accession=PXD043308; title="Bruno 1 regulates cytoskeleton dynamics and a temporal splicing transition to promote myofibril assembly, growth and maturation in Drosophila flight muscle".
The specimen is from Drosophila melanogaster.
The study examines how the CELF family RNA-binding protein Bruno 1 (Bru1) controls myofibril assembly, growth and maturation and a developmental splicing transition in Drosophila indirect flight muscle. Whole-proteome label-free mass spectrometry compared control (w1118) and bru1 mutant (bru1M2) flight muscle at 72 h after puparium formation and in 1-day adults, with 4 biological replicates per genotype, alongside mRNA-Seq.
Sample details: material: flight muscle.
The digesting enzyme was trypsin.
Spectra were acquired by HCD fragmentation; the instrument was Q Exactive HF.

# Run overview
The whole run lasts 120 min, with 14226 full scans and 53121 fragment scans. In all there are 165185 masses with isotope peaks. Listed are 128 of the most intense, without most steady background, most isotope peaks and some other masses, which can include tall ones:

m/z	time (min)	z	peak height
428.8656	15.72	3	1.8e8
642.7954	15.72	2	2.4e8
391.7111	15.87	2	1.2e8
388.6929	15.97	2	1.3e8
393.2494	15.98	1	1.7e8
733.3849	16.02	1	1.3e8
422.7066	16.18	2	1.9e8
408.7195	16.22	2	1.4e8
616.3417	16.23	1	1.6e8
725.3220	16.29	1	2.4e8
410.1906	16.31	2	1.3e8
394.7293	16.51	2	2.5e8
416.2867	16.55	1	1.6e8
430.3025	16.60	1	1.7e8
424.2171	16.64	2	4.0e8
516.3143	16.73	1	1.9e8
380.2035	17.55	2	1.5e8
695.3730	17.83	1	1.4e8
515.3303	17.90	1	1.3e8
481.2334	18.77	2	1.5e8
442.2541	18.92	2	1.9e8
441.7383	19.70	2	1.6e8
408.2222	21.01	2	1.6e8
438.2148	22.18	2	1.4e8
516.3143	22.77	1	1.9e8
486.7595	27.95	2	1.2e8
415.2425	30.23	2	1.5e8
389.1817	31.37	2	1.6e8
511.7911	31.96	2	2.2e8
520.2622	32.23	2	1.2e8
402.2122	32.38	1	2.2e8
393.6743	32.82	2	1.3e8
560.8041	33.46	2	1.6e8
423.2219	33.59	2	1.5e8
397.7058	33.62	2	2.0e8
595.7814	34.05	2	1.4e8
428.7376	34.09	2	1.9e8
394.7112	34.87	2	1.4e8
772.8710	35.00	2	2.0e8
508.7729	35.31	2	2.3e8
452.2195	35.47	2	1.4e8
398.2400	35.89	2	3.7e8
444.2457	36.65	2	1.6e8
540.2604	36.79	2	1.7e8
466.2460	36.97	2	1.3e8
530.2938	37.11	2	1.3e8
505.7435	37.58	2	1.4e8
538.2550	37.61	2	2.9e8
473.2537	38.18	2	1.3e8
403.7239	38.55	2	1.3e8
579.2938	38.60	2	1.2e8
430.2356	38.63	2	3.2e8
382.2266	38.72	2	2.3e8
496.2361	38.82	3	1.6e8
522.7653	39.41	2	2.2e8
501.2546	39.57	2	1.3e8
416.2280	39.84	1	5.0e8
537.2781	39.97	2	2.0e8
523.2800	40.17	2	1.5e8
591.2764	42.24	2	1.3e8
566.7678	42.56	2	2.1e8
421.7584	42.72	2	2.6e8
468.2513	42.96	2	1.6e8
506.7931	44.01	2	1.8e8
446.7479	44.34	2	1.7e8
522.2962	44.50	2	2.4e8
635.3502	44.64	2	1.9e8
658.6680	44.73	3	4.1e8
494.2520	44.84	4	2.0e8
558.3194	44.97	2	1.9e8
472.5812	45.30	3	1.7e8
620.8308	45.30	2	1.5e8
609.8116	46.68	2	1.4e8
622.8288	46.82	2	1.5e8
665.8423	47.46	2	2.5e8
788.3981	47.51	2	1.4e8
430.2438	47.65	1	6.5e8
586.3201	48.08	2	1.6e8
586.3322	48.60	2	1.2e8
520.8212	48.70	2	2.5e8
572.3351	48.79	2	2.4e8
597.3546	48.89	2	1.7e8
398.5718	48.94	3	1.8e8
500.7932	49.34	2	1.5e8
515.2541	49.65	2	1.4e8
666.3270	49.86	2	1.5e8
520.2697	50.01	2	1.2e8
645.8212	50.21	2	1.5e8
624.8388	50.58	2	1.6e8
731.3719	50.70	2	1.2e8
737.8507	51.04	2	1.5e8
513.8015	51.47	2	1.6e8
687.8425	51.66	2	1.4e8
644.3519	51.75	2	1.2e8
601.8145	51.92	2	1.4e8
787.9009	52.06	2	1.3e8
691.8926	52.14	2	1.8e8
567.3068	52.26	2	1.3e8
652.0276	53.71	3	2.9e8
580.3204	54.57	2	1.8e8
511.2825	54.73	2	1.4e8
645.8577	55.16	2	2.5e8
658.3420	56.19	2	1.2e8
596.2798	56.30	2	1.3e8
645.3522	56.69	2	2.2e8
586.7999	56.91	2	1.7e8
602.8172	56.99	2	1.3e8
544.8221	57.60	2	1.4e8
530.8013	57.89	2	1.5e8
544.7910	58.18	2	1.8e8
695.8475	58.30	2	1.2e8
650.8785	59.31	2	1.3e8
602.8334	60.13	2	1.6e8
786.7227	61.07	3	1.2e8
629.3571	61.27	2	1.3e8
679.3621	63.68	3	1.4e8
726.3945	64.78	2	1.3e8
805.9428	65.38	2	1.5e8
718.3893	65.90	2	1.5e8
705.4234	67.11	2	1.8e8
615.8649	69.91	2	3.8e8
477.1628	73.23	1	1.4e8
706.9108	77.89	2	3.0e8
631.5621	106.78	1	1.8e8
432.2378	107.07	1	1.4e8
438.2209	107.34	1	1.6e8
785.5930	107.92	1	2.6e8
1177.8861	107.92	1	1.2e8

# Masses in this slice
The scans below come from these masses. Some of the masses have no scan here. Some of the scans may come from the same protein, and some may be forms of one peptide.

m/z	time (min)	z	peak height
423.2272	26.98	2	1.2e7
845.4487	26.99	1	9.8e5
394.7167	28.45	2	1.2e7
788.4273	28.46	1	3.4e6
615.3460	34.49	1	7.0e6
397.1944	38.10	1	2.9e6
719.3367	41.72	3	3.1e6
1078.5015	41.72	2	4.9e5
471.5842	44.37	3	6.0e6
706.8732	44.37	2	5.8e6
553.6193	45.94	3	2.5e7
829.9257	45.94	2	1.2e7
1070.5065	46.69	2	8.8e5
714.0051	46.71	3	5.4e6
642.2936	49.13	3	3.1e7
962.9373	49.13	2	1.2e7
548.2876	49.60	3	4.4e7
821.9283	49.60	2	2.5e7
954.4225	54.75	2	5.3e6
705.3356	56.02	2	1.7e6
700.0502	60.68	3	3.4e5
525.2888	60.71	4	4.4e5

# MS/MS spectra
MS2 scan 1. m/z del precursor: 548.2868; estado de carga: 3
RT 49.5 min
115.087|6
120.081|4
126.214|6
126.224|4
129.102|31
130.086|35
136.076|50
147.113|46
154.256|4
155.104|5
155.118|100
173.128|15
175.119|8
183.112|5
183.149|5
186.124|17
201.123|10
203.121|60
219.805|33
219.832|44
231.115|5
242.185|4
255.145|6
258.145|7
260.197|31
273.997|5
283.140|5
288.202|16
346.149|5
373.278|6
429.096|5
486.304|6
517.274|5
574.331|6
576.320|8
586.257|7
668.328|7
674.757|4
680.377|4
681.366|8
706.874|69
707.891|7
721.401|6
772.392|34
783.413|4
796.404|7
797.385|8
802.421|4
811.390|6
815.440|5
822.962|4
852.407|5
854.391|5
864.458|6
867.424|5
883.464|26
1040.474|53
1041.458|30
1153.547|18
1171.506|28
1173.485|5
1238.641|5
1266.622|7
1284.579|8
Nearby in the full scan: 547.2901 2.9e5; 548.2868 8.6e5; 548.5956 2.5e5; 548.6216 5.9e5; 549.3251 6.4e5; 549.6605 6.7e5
Annotated peaks:
147.113 y1 +K
260.197 y2 +L
373.278 y3 +I
706.874 y12(2+)
772.392 y13(2+) +M
231.115 b2 +VM
783.413 b7
129.102 y1-H2O
130.086 y1-NH3
242.185 y2-H2O
203.121 a2
Best candidate: VMGERPIQDEDILK
Probability: 90%

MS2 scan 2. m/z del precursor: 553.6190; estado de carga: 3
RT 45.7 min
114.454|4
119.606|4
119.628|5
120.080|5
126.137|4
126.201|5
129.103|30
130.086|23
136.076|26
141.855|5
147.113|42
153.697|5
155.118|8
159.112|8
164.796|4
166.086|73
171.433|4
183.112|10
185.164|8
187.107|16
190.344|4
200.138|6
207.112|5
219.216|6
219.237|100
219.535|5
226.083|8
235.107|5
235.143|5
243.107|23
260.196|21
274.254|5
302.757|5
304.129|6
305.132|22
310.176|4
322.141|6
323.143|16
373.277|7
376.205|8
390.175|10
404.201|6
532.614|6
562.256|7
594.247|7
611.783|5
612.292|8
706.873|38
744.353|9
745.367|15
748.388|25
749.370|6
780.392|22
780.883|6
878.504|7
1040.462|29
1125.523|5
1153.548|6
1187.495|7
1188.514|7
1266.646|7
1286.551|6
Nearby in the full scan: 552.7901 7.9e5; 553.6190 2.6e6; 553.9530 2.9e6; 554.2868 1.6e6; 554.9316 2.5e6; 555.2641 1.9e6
Relative to scan 1, the neutral mass is about 16.00 Da heavier. Shared peaks include that scan's y1, y2, y3 and y12(2+). Moved by the same mass, divided by the ion's charge: scan 1's y13(2+) to 780.392.
Annotated peaks:
147.113 y1 +K
260.196 y2 +L
373.277 y3 +I
706.873 y12(2+)
780.392 y13(2+) +M(ox)
304.129 b3 +VM(ox)G
1286.551 b11
129.103 y1-H2O
130.086 y1-NH3
748.388 y13-CH4SO(2+)
183.112 b2-CH4SO
1153.548 b10-H2O
Best candidate: VM(ox)GERPIQDEDILK
Probability: 90%

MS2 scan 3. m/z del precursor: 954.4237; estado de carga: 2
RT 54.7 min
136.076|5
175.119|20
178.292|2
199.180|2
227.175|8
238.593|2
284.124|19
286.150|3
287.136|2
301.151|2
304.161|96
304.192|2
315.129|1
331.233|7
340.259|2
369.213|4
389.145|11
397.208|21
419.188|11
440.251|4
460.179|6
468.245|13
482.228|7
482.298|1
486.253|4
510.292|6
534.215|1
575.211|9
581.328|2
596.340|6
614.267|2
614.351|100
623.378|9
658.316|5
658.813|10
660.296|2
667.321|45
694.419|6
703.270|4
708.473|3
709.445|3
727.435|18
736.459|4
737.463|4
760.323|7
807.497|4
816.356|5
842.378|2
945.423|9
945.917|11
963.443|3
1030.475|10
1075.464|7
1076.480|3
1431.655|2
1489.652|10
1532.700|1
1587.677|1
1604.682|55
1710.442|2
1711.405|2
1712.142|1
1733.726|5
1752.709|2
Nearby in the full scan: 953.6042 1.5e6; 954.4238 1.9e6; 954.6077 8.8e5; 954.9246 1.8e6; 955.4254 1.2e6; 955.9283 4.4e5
Annotated peaks:
175.119 y1 +R
304.161 y2 +E
419.188 y3 +D
534.215 y4 +D
963.443 y8
482.228 y8(2+)
667.321 y11(2+) +QLE
389.145 b3 +(pyro)-QNY
460.179 b4 +A
575.211 b5 +D
703.270 b6 +Q
816.356 b7 +L
1489.652 b13
1604.682 b14 +D
1733.726 b15 +E
286.150 y2-H2O
287.136 y2-NH3
760.323 y6-NH3
1075.464 y9-NH3
658.316 y11-H2O(2+)
658.813 y11-NH3(2+)
945.423 precursor-H2O(2+)
945.917 precursor-NH3(2+)
315.129 int(ADQ)
136.076 imm. Y
Best candidate: (pyro)-QNYADQLESVSRDDER
Probability: 99%

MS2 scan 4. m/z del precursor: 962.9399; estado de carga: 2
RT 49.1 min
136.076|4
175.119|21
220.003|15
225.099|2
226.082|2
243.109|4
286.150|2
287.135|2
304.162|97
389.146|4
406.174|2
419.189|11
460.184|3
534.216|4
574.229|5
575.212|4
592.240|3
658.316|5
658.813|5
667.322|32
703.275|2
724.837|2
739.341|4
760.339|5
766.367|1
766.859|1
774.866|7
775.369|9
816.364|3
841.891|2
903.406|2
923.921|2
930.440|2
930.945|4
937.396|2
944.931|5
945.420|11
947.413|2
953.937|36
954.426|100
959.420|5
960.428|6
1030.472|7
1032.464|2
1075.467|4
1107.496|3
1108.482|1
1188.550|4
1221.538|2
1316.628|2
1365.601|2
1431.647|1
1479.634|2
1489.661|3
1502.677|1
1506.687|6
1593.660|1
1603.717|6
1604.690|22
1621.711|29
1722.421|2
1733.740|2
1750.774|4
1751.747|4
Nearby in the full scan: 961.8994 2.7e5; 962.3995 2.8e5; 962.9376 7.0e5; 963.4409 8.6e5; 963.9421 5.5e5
Relative to scan 3, this peptide measures about 17.03 Da heavier. The peaks in common include scan 3's y1, y2, y3, y4 and y11(2+). Shifted by that mass: that scan's b3 to 406.174, b5 to 592.240, b13 to 1506.687, b14 to 1621.711.
Annotated peaks:
175.119 y1 +R
304.162 y2 +E
419.189 y3 +D
534.216 y4 +D
667.322 y11(2+)
724.837 y12(2+) +D
841.891 y14(2+) +YA
243.109 b2 +QN
406.174 b3 +Y
592.240 b5 +AD
1506.687 b13
1621.711 b14 +D
286.150 y2-H2O
287.135 y2-NH3
1075.467 y9-NH3
1188.550 y10-NH3
658.316 y11-H2O(2+)
658.813 y11-NH3(2+)
1431.647 y12-NH3
1502.677 y13-NH3
225.099 b2-H2O
226.082 b2-NH3
389.146 b3-NH3
460.184 b4-NH3
574.229 b5-H2O
575.212 b5-NH3
703.275 b6-NH3
1489.661 b13-NH3
1603.717 b14-H2O
1604.690 b14-NH3
1733.740 b15-NH3
953.937 precursor-H2O(2+)
954.426 precursor-NH3(2+)
136.076 imm. Y
Best candidate: QNYADQLESVSRDDER
Probability: 99%

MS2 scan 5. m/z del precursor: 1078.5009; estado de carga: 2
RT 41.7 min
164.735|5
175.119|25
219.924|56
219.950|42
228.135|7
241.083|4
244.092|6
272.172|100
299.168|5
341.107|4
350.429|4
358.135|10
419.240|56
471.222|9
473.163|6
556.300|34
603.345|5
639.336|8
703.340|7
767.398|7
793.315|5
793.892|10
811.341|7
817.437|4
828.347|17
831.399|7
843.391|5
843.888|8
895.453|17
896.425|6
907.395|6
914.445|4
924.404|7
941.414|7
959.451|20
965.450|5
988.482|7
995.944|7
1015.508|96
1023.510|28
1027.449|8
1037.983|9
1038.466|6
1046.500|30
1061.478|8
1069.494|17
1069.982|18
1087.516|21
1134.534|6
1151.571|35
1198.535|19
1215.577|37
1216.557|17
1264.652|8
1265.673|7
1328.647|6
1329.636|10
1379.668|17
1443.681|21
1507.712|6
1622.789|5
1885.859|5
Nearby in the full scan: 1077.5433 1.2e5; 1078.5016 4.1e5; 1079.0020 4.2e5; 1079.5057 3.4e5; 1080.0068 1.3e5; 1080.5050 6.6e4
Annotated peaks:
175.119 y1 +R
272.172 y2 +P
419.240 y3 +F
556.300 y4 +H
703.340 y5 +M(ox)
831.399 y6 +Q
959.451 y7 +Q
1087.516 y8 +Q
1215.577 y9 +Q
1328.647 y10 +I
1443.681 y11 +D
843.391 y13(2+) +NQ
228.135 b2 +LN
471.222 b4 +QD
828.347 b7 +NQD
1069.494 b9 +IQ
639.336 y5-CH4SO
767.398 y6-CH4SO
895.453 y7-CH4SO
1023.510 y8-CH4SO
1151.571 y9-CH4SO
1198.535 y9-NH3
1264.652 y10-CH4SO
924.404 b8-NH3
1046.500 precursor-CH4SO(2+)
1069.982 precursor-NH3(2+)
244.092 int(QD)
358.135 int(NQD)
473.163 int(DNQD)
843.888 y13(2+) iso1
Best candidate: LNQDNQDIQQQQM(ox)HFPR
Probability: 99%

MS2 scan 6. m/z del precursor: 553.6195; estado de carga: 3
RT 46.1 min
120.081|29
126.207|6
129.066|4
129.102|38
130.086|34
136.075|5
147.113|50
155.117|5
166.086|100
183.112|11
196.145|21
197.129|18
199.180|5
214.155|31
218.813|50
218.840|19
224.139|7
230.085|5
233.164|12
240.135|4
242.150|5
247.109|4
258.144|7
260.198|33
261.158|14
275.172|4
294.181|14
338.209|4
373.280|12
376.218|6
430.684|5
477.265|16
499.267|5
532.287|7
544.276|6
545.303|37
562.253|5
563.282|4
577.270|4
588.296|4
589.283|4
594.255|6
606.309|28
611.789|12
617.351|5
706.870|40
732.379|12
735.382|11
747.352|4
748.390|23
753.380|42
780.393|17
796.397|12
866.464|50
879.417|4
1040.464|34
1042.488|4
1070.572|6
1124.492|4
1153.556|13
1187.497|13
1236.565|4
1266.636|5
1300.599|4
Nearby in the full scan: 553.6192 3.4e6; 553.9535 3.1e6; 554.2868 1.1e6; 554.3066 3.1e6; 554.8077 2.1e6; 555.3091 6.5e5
Same precursor as scan 2 and at about the same time. Recurring here: that scan's y1, y2, y3, y12(2+) and y13(2+).
Annotated peaks:
147.113 y1 +K
260.198 y2 +L
373.280 y3 +I
617.351 y5 +ED
732.379 y6 +D
1070.572 y9 +PIQ
706.870 y12(2+) +GER
780.393 y13(2+) +M(ox)
247.109 b2 +VM(ox)
589.283 b5 +GER
1042.488 b9
129.102 y1-H2O
130.086 y1-NH3
748.390 y13-CH4SO(2+)
183.112 b2-CH4SO
240.135 b3-CH4SO
577.270 b10-H2O(2+)
532.287 precursor-CH4SO(3+)
Best candidate: VM(ox)GERPIQDEDILK
Probability: 99%
Likely also present: QILFETTQK (2+), giving b2 242.150, y2 275.172, y3 376.218, y4 477.265, y5 606.309, y6 753.380, y7 866.464

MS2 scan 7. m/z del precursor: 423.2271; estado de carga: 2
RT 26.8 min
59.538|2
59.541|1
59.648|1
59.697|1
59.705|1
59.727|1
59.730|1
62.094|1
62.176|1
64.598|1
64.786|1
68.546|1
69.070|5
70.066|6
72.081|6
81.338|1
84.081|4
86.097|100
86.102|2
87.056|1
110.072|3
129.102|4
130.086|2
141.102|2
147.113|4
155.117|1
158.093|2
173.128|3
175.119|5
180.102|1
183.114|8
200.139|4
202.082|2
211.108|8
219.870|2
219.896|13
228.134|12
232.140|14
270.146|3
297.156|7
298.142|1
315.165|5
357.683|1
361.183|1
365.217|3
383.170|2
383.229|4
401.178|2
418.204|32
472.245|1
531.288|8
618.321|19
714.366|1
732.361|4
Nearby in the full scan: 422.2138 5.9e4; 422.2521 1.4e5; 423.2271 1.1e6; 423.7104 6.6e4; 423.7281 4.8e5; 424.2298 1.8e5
Annotated peaks:
175.119 y1 +R
232.140 y2 +G
361.183 y3 +E
418.204 y4 +G
531.288 y5 +I
618.321 y6 +S
732.361 y7 +N
228.134 b2 +IN
315.165 b3 +S
158.093 y1-NH3
401.178 y4-NH3
357.683 y7-H2O(2+)
211.108 b2-NH3
297.156 b3-H2O
298.142 b3-NH3
200.139 a2
202.082 int(NS)
86.097 imm. L/I
87.056 imm. N
Best candidate: INSIGEGR
Probability: 99%

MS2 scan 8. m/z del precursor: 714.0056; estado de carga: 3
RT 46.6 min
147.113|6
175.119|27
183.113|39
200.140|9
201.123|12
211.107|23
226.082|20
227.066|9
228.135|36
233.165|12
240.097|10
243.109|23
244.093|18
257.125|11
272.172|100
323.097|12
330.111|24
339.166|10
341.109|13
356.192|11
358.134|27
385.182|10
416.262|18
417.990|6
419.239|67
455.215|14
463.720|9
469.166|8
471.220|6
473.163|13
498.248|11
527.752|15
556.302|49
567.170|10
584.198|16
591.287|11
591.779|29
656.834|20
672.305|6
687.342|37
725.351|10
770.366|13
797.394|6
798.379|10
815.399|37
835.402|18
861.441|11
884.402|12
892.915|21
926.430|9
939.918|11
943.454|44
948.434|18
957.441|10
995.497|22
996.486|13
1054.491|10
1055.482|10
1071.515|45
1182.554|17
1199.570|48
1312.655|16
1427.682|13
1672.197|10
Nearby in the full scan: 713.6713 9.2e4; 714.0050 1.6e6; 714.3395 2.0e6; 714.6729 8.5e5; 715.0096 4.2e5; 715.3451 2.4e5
Relative to scan 5, this peptide measures about 15.99 Da lighter. The peaks in common include scan 5's b2, b4, y1, y2, y3 and y4. Shifted by that mass: that scan's y5 to 687.342, y6 to 815.399, y7 to 943.454, y8 to 1071.515, y9 to 1199.570.
Annotated peaks:
175.119 y1 +R
272.172 y2 +P
419.239 y3 +F
556.302 y4 +H
687.342 y5 +M
815.399 y6 +Q
943.454 y7 +Q
1071.515 y8 +Q
1199.570 y9 +Q
1312.655 y10 +I
656.834 y10(2+)
1427.682 y11 +D
835.402 y13(2+) +NQ
892.915 y14(2+) +D
228.135 b2 +LN
356.192 b3 +Q
471.220 b4 +D
798.379 y6-NH3
926.430 y7-NH3
463.720 y7-NH3(2+)
1054.491 y8-NH3
527.752 y8-NH3(2+)
1182.554 y9-NH3
591.779 y9-NH3(2+)
884.402 y14-NH3(2+)
948.434 y15-NH3(2+)
211.107 b2-NH3
339.166 b3-NH3
200.140 a2
243.109 int(NQ)
244.093 int(QD)
257.125 int(QQ)
358.134 int(NQD)
385.182 int(QQQ)
473.163 int(DNQD)
Best candidate: LNQDNQDIQQQQMHFPR
Probability: 99%

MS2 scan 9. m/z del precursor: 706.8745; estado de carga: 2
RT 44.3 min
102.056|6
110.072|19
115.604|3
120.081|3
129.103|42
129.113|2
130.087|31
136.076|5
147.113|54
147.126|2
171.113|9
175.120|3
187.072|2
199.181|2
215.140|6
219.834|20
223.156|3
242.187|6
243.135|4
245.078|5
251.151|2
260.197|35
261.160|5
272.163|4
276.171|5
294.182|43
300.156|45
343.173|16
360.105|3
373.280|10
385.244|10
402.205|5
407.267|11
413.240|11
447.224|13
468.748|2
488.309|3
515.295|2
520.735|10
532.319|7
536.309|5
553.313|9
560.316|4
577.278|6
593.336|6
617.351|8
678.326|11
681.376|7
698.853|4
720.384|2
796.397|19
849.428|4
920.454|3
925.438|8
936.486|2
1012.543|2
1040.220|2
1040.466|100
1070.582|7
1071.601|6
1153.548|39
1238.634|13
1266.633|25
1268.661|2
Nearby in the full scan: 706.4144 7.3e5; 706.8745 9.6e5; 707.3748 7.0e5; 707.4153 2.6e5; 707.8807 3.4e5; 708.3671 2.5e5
Relative to scan 1, this peptide measures about 230.10 Da lighter. The peaks in common include that scan's y1, y2 and y3. Shifted by that mass: scan 1's b7 to 553.313 (b5 here).
Annotated peaks:
147.113 y1 +K
260.197 y2 +L
373.280 y3 +I
488.309 y4 +D
617.351 y5 +E
1070.582 y9
187.072 b2 +GE
343.173 b3 +R
553.313 b5 +PI
681.376 b6 +Q
796.397 b7 +D
925.438 b8 +E
1040.466 b9 +D
520.735 b9(2+)
1153.548 b10 +I
577.278 b10(2+)
1266.633 b11 +L
129.103 y1-H2O
130.087 y1-NH3
242.187 y2-H2O
1238.634 a11
245.078 int(DE)
360.105 int(DED)
102.056 imm. E
129.113 imm. R
Best candidate: GERPIQDEDILK
Probability: 99%

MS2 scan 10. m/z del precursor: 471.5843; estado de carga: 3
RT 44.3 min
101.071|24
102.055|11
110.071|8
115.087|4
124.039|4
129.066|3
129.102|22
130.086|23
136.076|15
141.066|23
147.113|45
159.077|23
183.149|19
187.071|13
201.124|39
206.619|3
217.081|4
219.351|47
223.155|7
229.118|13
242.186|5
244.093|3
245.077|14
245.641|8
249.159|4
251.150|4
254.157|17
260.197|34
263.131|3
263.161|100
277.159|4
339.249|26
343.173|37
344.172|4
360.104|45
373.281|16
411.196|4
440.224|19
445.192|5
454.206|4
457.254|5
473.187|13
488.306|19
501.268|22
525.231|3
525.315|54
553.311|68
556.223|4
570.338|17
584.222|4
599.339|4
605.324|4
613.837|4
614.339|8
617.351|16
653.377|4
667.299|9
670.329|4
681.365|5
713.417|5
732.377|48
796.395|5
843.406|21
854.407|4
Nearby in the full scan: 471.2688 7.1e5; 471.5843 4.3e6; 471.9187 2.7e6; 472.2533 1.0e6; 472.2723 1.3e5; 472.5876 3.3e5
The same neutral mass as scan 9, in a different charge state and at about the same time. Recurring here: that scan's b5, b6, b7, y1, y2, y3, y4 and y5.
Annotated peaks:
147.113 y1 +K
260.197 y2 +L
373.281 y3 +I
488.306 y4 +D
617.351 y5 +E
732.377 y6 +D
613.837 y10(2+)
187.071 b2 +GE
343.173 b3 +R
440.224 b4 +P
553.311 b5 +I
277.159 b5(2+)
681.365 b6 +Q
796.395 b7 +D
129.102 y1-H2O
130.086 y1-NH3
242.186 y2-H2O
599.339 y5-H2O
843.406 y7-NH3
605.324 y10-NH3(2+)
159.077 a2
525.315 a5
653.377 a6
360.104 int(DED)
473.187 int(DEDI)
101.071 imm. Q
102.055 imm. E
Best candidate: GERPIQDEDILK
Probability: 99%

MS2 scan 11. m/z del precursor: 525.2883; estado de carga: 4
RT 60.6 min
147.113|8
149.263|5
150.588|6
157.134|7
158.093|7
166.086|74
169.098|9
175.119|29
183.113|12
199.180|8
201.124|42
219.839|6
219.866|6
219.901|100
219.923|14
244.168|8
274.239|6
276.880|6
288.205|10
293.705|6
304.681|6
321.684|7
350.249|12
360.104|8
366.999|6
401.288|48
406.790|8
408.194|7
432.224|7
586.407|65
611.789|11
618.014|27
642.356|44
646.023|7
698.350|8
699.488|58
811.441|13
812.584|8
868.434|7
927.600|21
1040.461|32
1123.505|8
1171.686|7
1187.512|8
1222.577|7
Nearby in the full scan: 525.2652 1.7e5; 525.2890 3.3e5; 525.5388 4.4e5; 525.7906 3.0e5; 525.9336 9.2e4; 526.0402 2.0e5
Against scan 6, this peptide measures about 439.29 Da heavier. Shifted by that mass: scan 6's y1 to 586.407 (y4 here), y2 to 699.488 (y5 here), y3 to 812.584 (y6 here), y6 to 1171.686 (y9 here).
Annotated peaks:
175.119 y1 +R
288.205 y2 +I
401.288 y3 +L
586.407 y4 +K(cam)
293.705 y4(2+)
699.488 y5 +L
350.249 y5(2+)
812.584 y6 +I
406.790 y6(2+)
927.600 y7 +D
1171.686 y9 +DE
618.014 y15(3+)
158.093 y1-NH3
183.113 b2-CH4SO
1222.577 b11-CH4SO
360.104 int(DED)
Best candidate: VM(ox)GERPIQDEDILK(cam)LIR
Probability: 90%

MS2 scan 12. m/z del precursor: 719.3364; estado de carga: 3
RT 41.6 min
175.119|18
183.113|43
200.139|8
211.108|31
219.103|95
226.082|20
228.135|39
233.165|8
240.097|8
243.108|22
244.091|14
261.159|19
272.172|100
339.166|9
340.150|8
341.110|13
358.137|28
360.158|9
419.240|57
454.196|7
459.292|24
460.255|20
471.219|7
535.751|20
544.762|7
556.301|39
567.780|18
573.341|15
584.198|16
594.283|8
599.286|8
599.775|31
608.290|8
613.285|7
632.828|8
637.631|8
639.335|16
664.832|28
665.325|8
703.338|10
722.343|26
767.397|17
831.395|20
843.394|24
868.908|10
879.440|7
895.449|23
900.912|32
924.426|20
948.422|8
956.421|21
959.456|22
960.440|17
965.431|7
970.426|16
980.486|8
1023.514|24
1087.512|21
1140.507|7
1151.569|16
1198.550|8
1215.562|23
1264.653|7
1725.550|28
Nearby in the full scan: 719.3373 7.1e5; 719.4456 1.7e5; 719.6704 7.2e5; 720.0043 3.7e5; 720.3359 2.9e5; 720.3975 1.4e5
The same neutral mass as scan 5, in a different charge state and at about the same time. The peaks in common include that scan's y3, y4, y5, y6, y7, y8, y9 and y13(2+).
Annotated peaks:
175.119 y1 +R
272.172 y2 +P
419.240 y3 +F
556.301 y4 +H
703.338 y5 +M(ox)
831.395 y6 +Q
959.456 y7 +Q
1087.512 y8 +Q
1215.562 y9 +Q
608.290 y9(2+)
664.832 y10(2+) +I
722.343 y11(2+) +D
843.394 y13(2+) +NQ
900.912 y14(2+) +D
228.135 b2 +LN
471.219 b4 +QD
639.335 y5-CH4SO
767.397 y6-CH4SO
895.449 y7-CH4SO
1023.514 y8-CH4SO
535.751 y8-NH3(2+)
1151.569 y9-CH4SO
1198.550 y9-NH3
599.775 y9-NH3(2+)
1264.653 y10-CH4SO
632.828 y10-CH4SO(2+)
868.908 y14-CH4SO(2+)
956.421 y15-NH3(2+)
211.108 b2-NH3
339.166 b3-NH3
454.196 b4-NH3
200.139 a2
243.108 int(NQ)
358.137 int(NQD)
Best candidate: LNQDNQDIQQQQM(ox)HFPR
Probability: 99%

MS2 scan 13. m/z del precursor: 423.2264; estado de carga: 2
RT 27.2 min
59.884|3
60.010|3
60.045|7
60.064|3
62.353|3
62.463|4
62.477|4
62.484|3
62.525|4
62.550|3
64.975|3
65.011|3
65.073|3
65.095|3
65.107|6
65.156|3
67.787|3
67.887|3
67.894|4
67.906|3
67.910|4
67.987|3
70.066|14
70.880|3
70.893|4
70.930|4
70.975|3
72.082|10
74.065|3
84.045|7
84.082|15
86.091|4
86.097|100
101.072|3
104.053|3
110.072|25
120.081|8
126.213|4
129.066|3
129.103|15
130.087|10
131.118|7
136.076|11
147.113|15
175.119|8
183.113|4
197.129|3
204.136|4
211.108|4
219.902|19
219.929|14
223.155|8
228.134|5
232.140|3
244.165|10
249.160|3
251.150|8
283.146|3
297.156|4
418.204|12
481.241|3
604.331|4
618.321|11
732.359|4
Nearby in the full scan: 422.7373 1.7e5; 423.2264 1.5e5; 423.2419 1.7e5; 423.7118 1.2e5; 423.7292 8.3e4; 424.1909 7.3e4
The same precursor as scan 7 and at about the same time. Recurring here: that scan's b2, y1, y2, y4, y6 and y7.
Annotated peaks:
175.119 y1 +R
232.140 y2 +G
418.204 y4 +GE
618.321 y6 +SI
732.359 y7 +N
228.134 b2 +IN
211.108 b2-NH3
297.156 b3-H2O
60.045 imm. S
84.045 imm. E-H2O
86.097 imm. L/I
Best candidate: INSIGEGR
Probability: 98%

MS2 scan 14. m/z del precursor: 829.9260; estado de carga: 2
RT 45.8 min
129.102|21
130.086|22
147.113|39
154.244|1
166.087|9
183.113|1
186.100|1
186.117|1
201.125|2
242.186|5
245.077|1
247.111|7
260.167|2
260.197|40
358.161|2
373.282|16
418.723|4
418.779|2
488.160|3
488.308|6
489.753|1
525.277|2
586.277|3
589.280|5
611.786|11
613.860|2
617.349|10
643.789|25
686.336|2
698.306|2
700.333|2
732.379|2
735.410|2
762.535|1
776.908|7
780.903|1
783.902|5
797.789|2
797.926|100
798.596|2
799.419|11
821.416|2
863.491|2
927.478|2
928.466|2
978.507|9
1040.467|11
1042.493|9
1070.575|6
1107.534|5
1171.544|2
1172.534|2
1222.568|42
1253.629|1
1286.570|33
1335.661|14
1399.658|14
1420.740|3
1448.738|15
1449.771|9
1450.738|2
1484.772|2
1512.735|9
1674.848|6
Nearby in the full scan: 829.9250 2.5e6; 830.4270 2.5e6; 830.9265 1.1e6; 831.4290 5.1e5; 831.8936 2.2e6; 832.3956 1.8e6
Same neutral mass as scan 6, in a different charge state and at about the same time. The peaks in common include that scan's b5, b9, y1, y2, y3, y5, y6 and y9.
Annotated peaks:
147.113 y1 +K
260.197 y2 +L
373.282 y3 +I
488.308 y4 +D
617.349 y5 +E
732.379 y6 +D
1070.575 y9 +PIQ
247.111 b2 +VM(ox)
589.280 b5 +GER
686.336 b6 +P
799.419 b7 +I
927.478 b8 +Q
1042.493 b9 +D
1171.544 b10 +E
586.277 b10(2+)
1286.570 b11 +D
643.789 b11(2+)
1399.658 b12 +I
700.333 b12(2+)
1512.735 b13 +L
129.102 y1-H2O
130.086 y1-NH3
242.186 y2-H2O
183.113 b2-CH4SO
525.277 b5-CH4SO
978.507 b9-CH4SO
1222.568 b11-CH4SO
1335.661 b12-CH4SO
1448.738 b13-CH4SO
797.926 precursor-CH4SO(2+)
821.416 precursor-NH3(2+)
245.077 int(DE)
358.161 int(EDI)
488.160 int(QDED)
Best candidate: VM(ox)GERPIQDEDILK
Probability: 99%

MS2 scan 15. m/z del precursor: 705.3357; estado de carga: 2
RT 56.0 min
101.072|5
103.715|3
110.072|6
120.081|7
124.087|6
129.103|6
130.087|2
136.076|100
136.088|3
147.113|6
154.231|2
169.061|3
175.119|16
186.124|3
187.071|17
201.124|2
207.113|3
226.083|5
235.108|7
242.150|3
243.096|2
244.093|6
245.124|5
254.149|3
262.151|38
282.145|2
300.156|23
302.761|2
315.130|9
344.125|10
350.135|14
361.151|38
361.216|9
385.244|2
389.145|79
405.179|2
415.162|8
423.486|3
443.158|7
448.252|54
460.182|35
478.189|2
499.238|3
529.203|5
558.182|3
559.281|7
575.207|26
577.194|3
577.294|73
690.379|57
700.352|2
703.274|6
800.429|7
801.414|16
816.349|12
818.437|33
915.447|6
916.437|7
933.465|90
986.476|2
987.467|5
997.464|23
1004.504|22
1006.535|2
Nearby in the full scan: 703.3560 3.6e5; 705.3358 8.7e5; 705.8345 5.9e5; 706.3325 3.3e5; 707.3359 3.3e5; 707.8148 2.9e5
Annotated peaks:
175.119 y1 +R
262.151 y2 +S
361.216 y3 +V
448.252 y4 +S
577.294 y5 +E
690.379 y6 +L
818.437 y7 +Q
933.465 y8 +D
1004.504 y9 +A
245.124 y2-NH3
559.281 y5-H2O
800.429 y7-H2O
801.414 y7-NH3
915.447 y8-H2O
916.437 y8-NH3
987.467 y9-NH3
226.083 b2-NH3
389.145 b3-NH3
460.182 b4-NH3
575.207 b5-NH3
703.274 b6-NH3
816.349 b7-NH3
101.072 a1
187.071 int(AD)
207.113 int(YA-CO)
235.108 int(YA)
242.150 int(QL)
244.093 int(DQ)
315.130 int(ADQ)
350.135 int(YAD)
136.076 imm. Y
Best candidate: QNYADQLESVSR
Probability: 99%

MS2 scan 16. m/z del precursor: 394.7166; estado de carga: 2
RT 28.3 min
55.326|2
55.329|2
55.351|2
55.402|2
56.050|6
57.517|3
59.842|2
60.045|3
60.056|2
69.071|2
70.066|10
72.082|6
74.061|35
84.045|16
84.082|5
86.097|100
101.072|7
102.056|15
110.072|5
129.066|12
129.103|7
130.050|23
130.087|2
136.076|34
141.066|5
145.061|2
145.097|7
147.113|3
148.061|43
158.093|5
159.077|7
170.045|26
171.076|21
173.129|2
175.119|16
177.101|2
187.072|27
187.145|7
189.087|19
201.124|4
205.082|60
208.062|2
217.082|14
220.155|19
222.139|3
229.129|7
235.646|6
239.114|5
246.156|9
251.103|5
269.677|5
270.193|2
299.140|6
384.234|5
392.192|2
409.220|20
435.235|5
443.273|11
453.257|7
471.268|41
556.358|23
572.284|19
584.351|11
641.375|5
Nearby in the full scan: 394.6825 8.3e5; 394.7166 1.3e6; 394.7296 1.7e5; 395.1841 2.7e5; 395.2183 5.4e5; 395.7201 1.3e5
Annotated peaks:
148.061 y1 +E
205.082 y2 +G
270.193 b2 +RI
384.234 b3 +N
471.268 b4 +S
584.351 b5 +I
641.375 b6 +G
130.050 y1-H2O
187.072 y2-H2O
453.257 b4-H2O
443.273 a4
556.358 a5
173.129 int(SI-CO)
201.124 int(SI)
60.045 imm. S
84.045 imm. E-H2O
86.097 imm. L/I
102.056 imm. E
Best candidate: RINSIGE
Probability: 95%

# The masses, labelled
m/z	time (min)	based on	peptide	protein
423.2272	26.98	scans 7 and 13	INSIGEGR	Fbp1
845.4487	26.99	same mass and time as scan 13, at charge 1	INSIGEGR	Fbp1
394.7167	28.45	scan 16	RINSIGE	Fbp1
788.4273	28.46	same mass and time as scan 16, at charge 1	RINSIGE	Fbp1
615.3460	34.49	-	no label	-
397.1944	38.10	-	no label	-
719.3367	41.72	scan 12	LNQDNQDIQQQQM(ox)HFPR	Fbp1
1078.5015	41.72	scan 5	LNQDNQDIQQQQM(ox)HFPR	Fbp1
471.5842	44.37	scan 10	GERPIQDEDILK	Fbp1
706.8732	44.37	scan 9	GERPIQDEDILK	Fbp1
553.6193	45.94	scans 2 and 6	VM(ox)GERPIQDEDILK	Fbp1
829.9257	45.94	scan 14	VM(ox)GERPIQDEDILK	Fbp1
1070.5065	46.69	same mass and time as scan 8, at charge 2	LNQDNQDIQQQQMHFPR	Fbp1
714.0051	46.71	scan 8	LNQDNQDIQQQQMHFPR	Fbp1
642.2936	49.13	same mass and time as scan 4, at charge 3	QNYADQLESVSRDDER	Fbp1
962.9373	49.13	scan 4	QNYADQLESVSRDDER	Fbp1
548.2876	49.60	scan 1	VMGERPIQDEDILK	Fbp1
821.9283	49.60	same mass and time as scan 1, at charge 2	VMGERPIQDEDILK	Fbp1
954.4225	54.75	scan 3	(pyro)-QNYADQLESVSRDDER	Fbp1
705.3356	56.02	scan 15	QNYADQLESVSR	Fbp1
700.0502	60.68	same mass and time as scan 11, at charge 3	VM(ox)GERPIQDEDILK(cam)LIR	Fbp1
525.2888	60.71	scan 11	VM(ox)GERPIQDEDILK(cam)LIR	Fbp1

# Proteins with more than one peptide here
- Scans 1, 2, 3, 4, 5, 6, 7, 8, 9, 10, 11, 12, 13, 14, 15 and 16: 8 peptides of Fat-body protein 1 (Fbp1, Q04691). These scans cover residues 482-497, 506-531 and 533-549 of its 1029 residues.